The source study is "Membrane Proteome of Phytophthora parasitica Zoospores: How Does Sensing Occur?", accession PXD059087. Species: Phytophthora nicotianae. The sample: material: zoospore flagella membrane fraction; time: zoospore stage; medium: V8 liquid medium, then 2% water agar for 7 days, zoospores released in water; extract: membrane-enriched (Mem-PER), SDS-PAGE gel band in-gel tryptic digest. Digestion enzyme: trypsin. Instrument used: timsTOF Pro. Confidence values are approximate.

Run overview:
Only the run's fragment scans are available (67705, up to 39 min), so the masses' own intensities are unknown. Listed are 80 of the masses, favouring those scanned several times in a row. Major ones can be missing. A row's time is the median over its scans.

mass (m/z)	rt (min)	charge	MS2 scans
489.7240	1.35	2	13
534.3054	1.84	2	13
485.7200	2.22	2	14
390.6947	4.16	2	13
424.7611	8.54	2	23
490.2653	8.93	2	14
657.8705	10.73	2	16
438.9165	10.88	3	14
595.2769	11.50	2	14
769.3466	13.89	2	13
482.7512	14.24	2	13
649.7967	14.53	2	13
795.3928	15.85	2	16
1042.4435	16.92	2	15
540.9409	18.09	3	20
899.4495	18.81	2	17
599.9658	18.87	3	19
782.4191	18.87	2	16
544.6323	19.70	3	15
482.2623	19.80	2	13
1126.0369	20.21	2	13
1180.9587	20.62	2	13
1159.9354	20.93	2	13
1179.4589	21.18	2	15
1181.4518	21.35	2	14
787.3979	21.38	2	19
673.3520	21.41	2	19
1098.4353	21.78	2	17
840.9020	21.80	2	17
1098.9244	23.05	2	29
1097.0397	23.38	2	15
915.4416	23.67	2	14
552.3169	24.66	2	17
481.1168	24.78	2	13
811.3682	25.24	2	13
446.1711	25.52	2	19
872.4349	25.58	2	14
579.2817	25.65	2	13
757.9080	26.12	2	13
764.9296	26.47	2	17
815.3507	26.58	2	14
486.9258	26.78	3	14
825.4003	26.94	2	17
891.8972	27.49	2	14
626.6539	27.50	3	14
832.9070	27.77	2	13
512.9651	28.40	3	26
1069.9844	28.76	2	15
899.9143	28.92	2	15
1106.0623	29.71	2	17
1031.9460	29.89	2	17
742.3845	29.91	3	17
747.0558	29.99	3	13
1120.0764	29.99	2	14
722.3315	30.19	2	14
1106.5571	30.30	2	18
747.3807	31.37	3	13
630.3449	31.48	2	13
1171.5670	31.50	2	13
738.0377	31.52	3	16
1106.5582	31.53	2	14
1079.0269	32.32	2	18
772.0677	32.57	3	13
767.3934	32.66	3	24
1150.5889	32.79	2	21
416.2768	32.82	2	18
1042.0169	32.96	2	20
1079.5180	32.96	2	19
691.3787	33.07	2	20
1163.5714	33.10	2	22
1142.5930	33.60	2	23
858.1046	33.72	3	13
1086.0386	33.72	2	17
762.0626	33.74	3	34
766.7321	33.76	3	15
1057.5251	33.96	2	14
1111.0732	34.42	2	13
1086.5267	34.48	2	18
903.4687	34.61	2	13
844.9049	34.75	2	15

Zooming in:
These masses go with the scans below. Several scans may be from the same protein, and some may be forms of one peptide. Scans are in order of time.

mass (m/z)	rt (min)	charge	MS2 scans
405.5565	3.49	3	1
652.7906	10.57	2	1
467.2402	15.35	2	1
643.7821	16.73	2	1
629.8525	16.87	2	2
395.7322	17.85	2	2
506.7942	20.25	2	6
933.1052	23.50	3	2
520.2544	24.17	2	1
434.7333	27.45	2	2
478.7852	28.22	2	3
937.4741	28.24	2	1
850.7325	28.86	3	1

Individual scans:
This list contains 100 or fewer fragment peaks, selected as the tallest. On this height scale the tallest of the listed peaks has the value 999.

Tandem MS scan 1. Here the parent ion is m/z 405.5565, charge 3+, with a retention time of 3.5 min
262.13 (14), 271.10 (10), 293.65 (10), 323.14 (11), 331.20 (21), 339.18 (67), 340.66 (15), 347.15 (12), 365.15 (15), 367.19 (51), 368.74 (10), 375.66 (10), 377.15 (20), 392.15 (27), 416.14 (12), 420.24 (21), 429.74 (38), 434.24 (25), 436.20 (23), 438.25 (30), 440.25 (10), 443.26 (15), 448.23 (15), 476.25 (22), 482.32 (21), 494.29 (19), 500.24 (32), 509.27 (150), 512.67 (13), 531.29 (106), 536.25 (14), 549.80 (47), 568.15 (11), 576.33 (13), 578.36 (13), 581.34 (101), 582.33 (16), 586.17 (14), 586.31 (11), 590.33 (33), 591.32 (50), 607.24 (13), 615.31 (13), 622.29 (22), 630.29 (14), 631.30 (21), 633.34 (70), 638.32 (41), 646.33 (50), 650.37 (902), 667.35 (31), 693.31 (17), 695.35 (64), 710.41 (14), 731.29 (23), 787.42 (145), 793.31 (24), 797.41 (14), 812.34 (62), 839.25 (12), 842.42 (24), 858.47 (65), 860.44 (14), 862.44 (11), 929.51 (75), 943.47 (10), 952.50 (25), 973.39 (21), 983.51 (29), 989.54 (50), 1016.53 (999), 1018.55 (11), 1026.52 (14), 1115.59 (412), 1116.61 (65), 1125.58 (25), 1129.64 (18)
Suggested sequence: no confident match

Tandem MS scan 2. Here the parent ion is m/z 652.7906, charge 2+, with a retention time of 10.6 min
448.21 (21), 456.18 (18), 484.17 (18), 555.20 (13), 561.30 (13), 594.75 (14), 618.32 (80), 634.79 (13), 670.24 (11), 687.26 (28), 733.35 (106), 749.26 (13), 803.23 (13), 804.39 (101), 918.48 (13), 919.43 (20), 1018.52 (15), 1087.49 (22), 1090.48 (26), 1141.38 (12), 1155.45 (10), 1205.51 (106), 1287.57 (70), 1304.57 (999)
Suggested sequence: VN(+0.98)GDNADGIDASR, probability 98%
From: palmitoyl-protein hydrolase (L915_03242, W2HG95)
Identified fragments: 484.17 (b5-NH3); 555.20 (b6-NH3); 561.30 (y5); 594.75 (y12-NH3^2); 618.32 (y6); 670.24 (b7-NH3); 687.26 (b7); 733.35 (y7); 804.39 (y8); 1090.48 (y11); 1205.51 (y12); 1304.57 (p)

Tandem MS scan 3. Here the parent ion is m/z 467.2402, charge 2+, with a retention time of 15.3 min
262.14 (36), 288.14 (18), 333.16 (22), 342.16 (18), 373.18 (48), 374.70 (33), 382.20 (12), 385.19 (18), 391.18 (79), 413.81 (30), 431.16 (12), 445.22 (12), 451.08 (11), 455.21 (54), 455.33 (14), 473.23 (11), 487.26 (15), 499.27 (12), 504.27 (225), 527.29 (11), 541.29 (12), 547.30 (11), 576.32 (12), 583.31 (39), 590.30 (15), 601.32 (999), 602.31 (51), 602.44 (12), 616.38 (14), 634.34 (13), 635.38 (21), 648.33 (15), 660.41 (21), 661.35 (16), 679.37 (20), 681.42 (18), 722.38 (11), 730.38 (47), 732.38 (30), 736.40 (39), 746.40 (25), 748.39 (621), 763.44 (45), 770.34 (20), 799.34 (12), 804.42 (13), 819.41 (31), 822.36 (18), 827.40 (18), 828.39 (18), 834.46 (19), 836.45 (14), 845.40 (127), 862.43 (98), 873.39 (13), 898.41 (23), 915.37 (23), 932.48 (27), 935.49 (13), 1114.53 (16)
Suggested sequence: ANFPIEDK, probability 99%
From: PPM-type phosphatase domain-containing protein (L914_04109, W2NX84)
Identified fragments: 262.14 (y2); 333.16 (b3); 374.70 (y6^2); 391.18 (y3); 455.21 (internal PIED); 504.27 (y4); 583.31 (y5-H2O); 601.32 (y5); 730.38 (y6-H2O); 748.39 (y6); 770.34 (b7-NH3); 845.40 (y7-NH3); 862.43 (y7)

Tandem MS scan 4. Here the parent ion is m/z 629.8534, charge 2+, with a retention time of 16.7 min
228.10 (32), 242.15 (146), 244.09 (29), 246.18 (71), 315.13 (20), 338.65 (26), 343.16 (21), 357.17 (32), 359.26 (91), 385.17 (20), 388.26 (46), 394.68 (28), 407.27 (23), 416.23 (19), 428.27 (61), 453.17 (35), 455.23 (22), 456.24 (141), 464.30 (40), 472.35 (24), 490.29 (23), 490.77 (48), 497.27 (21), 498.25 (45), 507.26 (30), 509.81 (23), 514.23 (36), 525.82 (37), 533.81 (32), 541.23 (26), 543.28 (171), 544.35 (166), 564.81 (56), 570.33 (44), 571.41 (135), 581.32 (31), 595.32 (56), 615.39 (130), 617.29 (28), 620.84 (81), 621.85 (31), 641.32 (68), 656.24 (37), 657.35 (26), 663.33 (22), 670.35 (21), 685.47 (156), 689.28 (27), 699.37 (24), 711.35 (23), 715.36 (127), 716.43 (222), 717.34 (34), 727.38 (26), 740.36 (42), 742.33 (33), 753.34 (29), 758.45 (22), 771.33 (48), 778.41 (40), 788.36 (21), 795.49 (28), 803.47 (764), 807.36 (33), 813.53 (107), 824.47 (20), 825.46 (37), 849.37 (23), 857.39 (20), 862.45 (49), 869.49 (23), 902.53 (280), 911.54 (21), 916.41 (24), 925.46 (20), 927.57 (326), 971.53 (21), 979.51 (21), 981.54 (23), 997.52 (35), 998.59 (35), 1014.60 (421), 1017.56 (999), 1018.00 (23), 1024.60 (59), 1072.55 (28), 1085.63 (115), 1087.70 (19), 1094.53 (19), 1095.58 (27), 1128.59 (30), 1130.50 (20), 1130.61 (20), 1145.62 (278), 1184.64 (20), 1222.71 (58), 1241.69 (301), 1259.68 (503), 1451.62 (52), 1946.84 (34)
Suggested sequence: LQDVSTAGVVAAK, probability 99%
From: Uncharacterized protein (L914_16519, W2MKI5)
Identified fragments: 242.15 (b2); 343.16 (internal QDV); 357.17 (b3); 388.26 (y4); 456.24 (b4); 543.28 (b5); 544.35 (y6); 564.81 (y12-NH3^2); 615.39 (y7); 620.84 (p-H2O^2); 715.36 (b7); 716.43 (y8); 803.47 (y9); 902.53 (y10); 1017.56 (y11); 1095.58 (b12-NH3); 1128.59 (y12-NH3); 1145.62 (y12)
Probable co-eluting peptide: SSASNQNVLLVK [z=2] - 472.35 (y4); 685.47 (y6); 788.36 (b8); 813.53 (y7); 927.57 (y8); 1014.60 (y9); 1085.63 (y10)

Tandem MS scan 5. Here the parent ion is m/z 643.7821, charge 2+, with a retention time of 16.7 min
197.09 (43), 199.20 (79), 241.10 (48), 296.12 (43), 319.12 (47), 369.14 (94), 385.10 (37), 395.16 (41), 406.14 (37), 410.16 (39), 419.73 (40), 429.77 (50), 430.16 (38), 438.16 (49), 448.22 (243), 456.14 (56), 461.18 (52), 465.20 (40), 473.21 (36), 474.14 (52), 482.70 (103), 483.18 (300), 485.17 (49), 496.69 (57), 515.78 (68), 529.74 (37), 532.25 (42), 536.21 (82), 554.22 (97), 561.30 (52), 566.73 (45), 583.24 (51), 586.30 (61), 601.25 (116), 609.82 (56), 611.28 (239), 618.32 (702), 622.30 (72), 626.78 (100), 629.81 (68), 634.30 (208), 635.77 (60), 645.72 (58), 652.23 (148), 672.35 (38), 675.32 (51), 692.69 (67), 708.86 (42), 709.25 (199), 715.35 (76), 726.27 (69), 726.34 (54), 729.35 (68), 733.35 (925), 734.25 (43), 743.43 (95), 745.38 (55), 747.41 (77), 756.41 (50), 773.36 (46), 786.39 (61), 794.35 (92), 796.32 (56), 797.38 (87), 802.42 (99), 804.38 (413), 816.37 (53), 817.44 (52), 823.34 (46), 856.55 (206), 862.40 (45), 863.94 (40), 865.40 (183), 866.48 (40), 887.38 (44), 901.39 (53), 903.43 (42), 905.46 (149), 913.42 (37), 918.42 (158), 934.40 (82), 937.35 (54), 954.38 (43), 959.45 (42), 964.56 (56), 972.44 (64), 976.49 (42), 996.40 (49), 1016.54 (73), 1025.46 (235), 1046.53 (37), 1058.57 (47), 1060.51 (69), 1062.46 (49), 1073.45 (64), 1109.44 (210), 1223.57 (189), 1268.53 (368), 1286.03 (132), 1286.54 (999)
Compared with scan 2, this peptide measures about 18.02 Da lighter. Shared peaks include scan 2's y5, y6, y7 and y8.
Suggested sequence: VN(-17.03)GDNADGIDASR, probability 65%
From: palmitoyl-protein hydrolase (L915_03242, W2HG95), if the peptide is right
Identified fragments: 197.09 (b2); 369.14 (b4); 448.22 (y4); 483.18 (b5); 536.21 (b6-H2O); 554.22 (b6); 561.30 (y5); 618.32 (y6); 652.23 (b7-NH3); 709.25 (b8-NH3); 715.35 (y7-H2O); 726.27 (b8); 733.35 (y7); 786.39 (y8-H2O); 804.38 (y8); 901.39 (y9-NH3); 918.42 (y9); 937.35 (b10-NH3); 954.38 (b10); 1073.45 (y11-NH3)

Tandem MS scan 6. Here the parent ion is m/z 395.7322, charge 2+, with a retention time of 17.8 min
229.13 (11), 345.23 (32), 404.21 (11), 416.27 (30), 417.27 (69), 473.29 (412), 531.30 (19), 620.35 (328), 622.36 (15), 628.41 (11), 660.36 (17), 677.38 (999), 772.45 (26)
Suggested sequence: LGFGAVAR, probability 99%
From: PPM-type phosphatase domain-containing protein (L914_04109, W2NX84)
Identified fragments: 229.13 (y2-NH3); 345.23 (y3); 416.27 (y4); 473.29 (y5); 620.35 (y6); 677.38 (y7)

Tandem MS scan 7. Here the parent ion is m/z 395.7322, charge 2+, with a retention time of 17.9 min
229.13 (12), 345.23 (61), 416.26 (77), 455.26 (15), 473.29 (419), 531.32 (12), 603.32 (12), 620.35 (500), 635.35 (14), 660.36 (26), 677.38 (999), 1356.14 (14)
The same precursor as scan 6 and at about the same time. Recurring here: that scan's y3, y4, y5, y6 and y7.
Suggested sequence: LGFGAVAR, probability 99%
From: PPM-type phosphatase domain-containing protein (L914_04109, W2NX84)
Identified fragments: 229.13 (y2-NH3); 345.23 (y3); 416.26 (y4); 473.29 (y5); 603.32 (y6-NH3); 620.35 (y6); 677.38 (y7)

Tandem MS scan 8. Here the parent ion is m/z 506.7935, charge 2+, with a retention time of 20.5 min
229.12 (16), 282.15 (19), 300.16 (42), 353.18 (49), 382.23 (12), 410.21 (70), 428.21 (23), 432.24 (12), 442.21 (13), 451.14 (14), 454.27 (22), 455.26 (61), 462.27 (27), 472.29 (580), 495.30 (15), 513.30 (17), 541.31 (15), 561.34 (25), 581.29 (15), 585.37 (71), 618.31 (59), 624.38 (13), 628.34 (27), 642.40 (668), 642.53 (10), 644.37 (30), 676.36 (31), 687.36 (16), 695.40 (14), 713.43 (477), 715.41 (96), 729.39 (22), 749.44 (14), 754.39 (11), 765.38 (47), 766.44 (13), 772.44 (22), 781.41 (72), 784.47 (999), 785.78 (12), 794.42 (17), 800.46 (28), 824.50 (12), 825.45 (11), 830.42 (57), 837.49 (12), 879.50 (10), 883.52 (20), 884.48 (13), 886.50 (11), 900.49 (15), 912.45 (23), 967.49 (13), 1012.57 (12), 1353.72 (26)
Suggested sequence: EVAAGIPLSR, probability 99%
From: palmitoyl-protein hydrolase (L915_03242, W2HG95)
Identified fragments: 229.12 (b2); 282.15 (b3-H2O); 300.16 (b3); 353.18 (b4-H2O); 410.21 (b5-H2O); 428.21 (b5); 454.27 (y4-H2O); 455.26 (y4-NH3); 472.29 (y4); 513.30 (a6); 541.31 (b6); 585.37 (y5); 624.38 (y6-H2O); 642.40 (y6); 713.43 (y7); 784.47 (y8)

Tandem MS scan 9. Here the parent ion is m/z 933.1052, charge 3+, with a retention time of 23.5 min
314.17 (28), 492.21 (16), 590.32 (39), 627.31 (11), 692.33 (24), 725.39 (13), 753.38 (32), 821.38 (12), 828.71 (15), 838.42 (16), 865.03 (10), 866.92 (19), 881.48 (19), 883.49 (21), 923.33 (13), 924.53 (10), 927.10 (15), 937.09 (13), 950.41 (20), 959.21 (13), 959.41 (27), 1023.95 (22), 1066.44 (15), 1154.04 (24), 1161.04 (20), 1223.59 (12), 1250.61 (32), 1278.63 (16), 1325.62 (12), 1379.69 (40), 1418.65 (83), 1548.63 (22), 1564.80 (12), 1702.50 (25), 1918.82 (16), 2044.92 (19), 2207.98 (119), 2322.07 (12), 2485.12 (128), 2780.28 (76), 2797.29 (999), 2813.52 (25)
Suggested sequence: ELAYLYKPGTNEPAQGDEETVSDDR, probability 99%
From: PPM-type phosphatase domain-containing protein (L914_04109, W2NX84)
Identified fragments: 314.17 (b3); 492.21 (y4); 590.32 (b5); 692.33 (y6); 725.39 (a6); 753.38 (b6); 821.38 (y7); 828.71 (y22^3); 838.42 (b15^2); 866.92 (b16^2); 881.48 (b7); 927.10 (p-H2O^3); 950.41 (y8); 1161.04 (y21^2); 1325.62 (y24-H2O^2); 1379.69 (b12); 2044.92 (y19); 2207.98 (y20); 2797.29 (p)

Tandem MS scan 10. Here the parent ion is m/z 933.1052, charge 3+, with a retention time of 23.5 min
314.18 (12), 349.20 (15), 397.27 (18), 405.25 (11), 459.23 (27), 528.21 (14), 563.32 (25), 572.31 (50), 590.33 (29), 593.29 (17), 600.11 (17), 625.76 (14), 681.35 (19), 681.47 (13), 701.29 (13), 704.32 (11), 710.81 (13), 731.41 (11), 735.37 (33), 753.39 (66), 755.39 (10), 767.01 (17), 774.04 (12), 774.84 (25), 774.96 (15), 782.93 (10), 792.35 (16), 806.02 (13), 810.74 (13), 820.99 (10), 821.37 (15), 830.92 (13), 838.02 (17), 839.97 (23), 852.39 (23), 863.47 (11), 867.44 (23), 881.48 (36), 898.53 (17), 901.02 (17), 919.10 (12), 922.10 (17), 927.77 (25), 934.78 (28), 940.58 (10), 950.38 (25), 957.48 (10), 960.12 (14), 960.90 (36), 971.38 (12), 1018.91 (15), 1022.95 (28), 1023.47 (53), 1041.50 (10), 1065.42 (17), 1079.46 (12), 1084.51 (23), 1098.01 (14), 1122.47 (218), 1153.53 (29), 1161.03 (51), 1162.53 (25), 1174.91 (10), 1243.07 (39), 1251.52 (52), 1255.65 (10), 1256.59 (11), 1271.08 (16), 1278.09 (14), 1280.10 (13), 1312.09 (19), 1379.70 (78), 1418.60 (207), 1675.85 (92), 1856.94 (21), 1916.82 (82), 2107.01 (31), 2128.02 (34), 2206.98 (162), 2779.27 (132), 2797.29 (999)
Same precursor as scan 9 and at about the same time. The peaks in common include scan 9's b3, b5, b6, b7, b12, y7 and y21^2.
Suggested sequence: ELAYLYKPGTNEPAQGDEETVSDDR, probability 99%
From: PPM-type phosphatase domain-containing protein (L914_04109, W2NX84)
Identified fragments: 314.18 (b3); 405.25 (internal LYK); 572.31 (b5-H2O); 590.33 (b5); 625.76 (y11^2); 681.35 (b12-H2O^2); 701.29 (y13-NH3^2); 735.37 (b6-H2O); 753.39 (b6); 821.37 (y7); 863.47 (b7-H2O); 881.48 (b7); 950.38 (y18-NH3^2); 1022.95 (y19^2); 1065.42 (y9); 1122.47 (y10); 1153.53 (b21^2); 1161.03 (y21^2); 1278.09 (y23^2); 1312.09 (b24^2); 1379.70 (b12); 1418.60 (y13); 1675.85 (b15); 1916.82 (y18); 2206.98 (b20); 2797.29 (p)

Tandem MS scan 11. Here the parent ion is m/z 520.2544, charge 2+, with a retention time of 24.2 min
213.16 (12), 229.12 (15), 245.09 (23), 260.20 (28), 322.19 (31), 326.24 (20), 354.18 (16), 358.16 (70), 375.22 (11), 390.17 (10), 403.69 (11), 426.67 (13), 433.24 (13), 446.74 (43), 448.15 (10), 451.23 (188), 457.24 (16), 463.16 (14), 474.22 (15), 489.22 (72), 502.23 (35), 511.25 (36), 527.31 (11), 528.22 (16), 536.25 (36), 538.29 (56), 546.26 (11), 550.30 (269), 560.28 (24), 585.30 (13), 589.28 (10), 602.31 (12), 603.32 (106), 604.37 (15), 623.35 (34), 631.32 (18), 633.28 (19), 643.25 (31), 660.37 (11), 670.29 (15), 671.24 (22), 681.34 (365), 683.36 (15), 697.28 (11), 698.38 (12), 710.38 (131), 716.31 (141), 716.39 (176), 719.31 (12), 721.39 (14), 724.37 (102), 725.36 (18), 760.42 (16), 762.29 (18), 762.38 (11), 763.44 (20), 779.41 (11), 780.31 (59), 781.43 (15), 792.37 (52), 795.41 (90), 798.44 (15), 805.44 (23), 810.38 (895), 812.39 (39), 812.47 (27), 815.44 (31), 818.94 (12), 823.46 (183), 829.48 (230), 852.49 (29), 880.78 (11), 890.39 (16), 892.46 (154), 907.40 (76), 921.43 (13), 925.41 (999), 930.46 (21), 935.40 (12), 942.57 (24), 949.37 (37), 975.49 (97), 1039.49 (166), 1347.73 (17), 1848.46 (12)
Suggested sequence: M(+15.99)PAWYDIK, probability 90%
From: palmitoyl-protein hydrolase (L915_03242, W2HG95)
Identified fragments: 245.09 (b2); 260.20 (y2); 375.22 (y3); 511.25 (p-H2O^2); 538.29 (y4); 716.31 (b6-CH4SO); 724.37 (y5); 762.29 (b6-H2O); 780.31 (b6); 795.41 (y6); 892.46 (y7); 1039.49 (p)
Probable co-eluting peptide: IDEMVEFR [z=2] - 358.16 (b3); 451.23 (y3); 550.30 (y4); 681.34 (y5); 810.38 (y6); 925.41 (y7)

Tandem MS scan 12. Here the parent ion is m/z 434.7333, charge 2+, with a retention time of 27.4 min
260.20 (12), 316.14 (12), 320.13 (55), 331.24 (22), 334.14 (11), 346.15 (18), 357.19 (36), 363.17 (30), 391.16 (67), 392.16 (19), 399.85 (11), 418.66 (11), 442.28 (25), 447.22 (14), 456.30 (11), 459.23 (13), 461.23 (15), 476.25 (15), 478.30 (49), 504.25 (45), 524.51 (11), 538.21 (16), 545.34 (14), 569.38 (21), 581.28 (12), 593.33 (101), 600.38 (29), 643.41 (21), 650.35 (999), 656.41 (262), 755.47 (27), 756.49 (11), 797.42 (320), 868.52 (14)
Suggested sequence: AFGDFALK, probability 99%
From: PPM-type phosphatase domain-containing protein (L914_04109, W2NX84)
Identified fragments: 260.20 (y2); 320.13 (internal FGD); 331.24 (y3); 334.14 (internal DFA); 391.16 (b4); 447.22 (internal DFAL); 478.30 (y4); 593.33 (y5); 650.35 (y6); 797.42 (y7)

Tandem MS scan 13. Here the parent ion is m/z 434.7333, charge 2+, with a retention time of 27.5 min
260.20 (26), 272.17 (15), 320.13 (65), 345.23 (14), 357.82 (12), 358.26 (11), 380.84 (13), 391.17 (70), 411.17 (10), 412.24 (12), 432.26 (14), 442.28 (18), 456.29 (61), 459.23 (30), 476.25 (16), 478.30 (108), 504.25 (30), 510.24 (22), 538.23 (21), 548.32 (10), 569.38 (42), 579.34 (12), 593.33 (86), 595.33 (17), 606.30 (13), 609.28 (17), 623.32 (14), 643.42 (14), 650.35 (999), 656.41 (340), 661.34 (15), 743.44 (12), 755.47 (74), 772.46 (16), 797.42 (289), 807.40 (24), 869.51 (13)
Same precursor as scan 12 and at about the same time. Recurring here: that scan's b4, y2, y4, y5, y6 and y7.
Suggested sequence: AFGDFALK, probability 99%
From: PPM-type phosphatase domain-containing protein (L914_04109, W2NX84)
Identified fragments: 260.20 (y2); 391.17 (b4); 478.30 (y4); 510.24 (a5); 538.23 (b5); 593.33 (y5); 650.35 (y6); 797.42 (y7)

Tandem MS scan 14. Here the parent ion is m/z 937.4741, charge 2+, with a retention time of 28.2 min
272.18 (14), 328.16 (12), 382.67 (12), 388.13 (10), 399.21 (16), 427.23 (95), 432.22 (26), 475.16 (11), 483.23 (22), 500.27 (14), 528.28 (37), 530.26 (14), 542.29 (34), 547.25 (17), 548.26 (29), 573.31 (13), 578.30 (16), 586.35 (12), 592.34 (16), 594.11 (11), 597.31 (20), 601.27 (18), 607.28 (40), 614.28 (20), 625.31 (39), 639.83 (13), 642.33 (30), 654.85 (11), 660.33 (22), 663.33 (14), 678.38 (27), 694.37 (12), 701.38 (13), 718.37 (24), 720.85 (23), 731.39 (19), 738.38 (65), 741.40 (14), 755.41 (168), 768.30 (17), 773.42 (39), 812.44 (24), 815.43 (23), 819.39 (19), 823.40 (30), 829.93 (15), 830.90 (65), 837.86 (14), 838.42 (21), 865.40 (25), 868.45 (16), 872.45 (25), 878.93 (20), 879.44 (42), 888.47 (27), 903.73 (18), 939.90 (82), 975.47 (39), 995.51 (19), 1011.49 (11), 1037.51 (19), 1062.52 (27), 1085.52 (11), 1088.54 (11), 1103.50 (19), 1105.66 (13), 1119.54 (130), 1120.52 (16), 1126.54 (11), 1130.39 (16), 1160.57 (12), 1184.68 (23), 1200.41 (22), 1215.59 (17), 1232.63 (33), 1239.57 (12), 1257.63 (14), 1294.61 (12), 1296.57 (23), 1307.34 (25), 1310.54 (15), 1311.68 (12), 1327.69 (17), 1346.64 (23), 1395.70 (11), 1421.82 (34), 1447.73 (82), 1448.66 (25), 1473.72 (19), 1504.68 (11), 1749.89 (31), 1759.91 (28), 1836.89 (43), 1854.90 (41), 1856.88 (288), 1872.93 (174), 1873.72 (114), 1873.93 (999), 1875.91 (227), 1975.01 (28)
Suggested sequence: NVNVTNIGSSDILDGNNK, probability 99%
From: Uncharacterized protein (L914_16519, W2MKI5)
Identified fragments: 328.16 (b3); 427.23 (b4); 432.22 (y4); 528.28 (b5); 547.25 (y5); 625.31 (b6-NH3); 642.33 (b6); 660.33 (y6); 738.38 (b7-NH3); 755.41 (b7); 773.42 (y7); 812.44 (b8); 830.90 (y16^2); 975.47 (y9); 1062.52 (y10); 1119.54 (y11); 1215.59 (y12-NH3); 1232.63 (y12); 1327.69 (b13); 1346.64 (y13); 1447.73 (y14); 1759.91 (y17); 1873.93 (p)

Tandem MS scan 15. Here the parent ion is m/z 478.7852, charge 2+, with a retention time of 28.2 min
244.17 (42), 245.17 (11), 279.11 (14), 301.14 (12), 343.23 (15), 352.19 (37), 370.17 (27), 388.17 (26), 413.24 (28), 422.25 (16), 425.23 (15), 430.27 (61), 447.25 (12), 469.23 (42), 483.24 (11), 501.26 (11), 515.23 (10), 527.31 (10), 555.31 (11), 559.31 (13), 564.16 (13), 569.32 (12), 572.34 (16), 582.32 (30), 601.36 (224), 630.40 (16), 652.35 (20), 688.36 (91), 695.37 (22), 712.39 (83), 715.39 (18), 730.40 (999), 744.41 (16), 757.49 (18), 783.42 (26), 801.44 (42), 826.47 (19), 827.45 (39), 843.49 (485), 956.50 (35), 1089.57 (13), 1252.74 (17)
Suggested sequence: LLQ(+0.98)QAARR, probability 95%
From: GAF domain-containing protein (L915_08287, W2GY61)
Identified fragments: 422.25 (y7^2); 601.36 (y5); 730.40 (y6); 826.47 (y7-NH3); 843.49 (y7)

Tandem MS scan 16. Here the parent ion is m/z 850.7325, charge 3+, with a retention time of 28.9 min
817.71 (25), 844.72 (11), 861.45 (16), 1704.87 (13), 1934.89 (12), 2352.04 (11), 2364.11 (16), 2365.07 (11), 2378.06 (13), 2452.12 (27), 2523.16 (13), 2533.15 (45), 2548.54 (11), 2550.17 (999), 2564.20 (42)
Suggested sequence: no reliable match

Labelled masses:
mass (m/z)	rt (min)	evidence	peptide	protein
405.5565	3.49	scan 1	not assigned	-
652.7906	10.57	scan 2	VN(+0.98)GDNADGIDASR	palmitoyl-protein hydrolase (W2HG95)
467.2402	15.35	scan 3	ANFPIEDK	PPM-type phosphatase domain-containing protein (W2NX84)
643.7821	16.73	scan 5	VN(-17.03)GDNADGIDASR (uncertain)	palmitoyl-protein hydrolase (W2HG95), if the peptide is right
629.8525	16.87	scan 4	LQDVSTAGVVAAK	Uncharacterized protein (W2MKI5)
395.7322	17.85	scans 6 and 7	LGFGAVAR	PPM-type phosphatase domain-containing protein (W2NX84)
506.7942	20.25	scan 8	EVAAGIPLSR	palmitoyl-protein hydrolase (W2HG95)
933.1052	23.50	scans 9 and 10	ELAYLYKPGTNEPAQGDEETVSDDR	PPM-type phosphatase domain-containing protein (W2NX84)
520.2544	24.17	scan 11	M(+15.99)PAWYDIK	palmitoyl-protein hydrolase (W2HG95)
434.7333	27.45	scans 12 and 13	AFGDFALK	PPM-type phosphatase domain-containing protein (W2NX84)
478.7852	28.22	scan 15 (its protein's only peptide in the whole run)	LLQ(+0.98)QAARR	GAF domain-containing protein (W2GY61) (rests on one peptide)
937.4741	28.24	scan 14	NVNVTNIGSSDILDGNNK	Uncharacterized protein (W2MKI5)
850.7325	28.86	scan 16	not assigned	-

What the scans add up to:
- Scans 2, 8 and 11: 3 peptides of palmitoyl-protein hydrolase (L915_03242, W2HG95). These scans cover residues 90-97, 102-114 and 124-133 of its 248 residues. Scan 5 may belong here too.
- Scans 3, 6, 7, 9, 10, 12 and 13: 4 peptides of PPM-type phosphatase domain-containing protein (L914_04109, W2NX84). These scans cover residues 98-105, 144-168, 194-201 and 288-295 of its 421 residues.
- Scans 4 and 14: 2 peptides of Uncharacterized protein (L914_16519, W2MKI5). These scans cover residues 192-209 and 625-637 of its 1034 residues.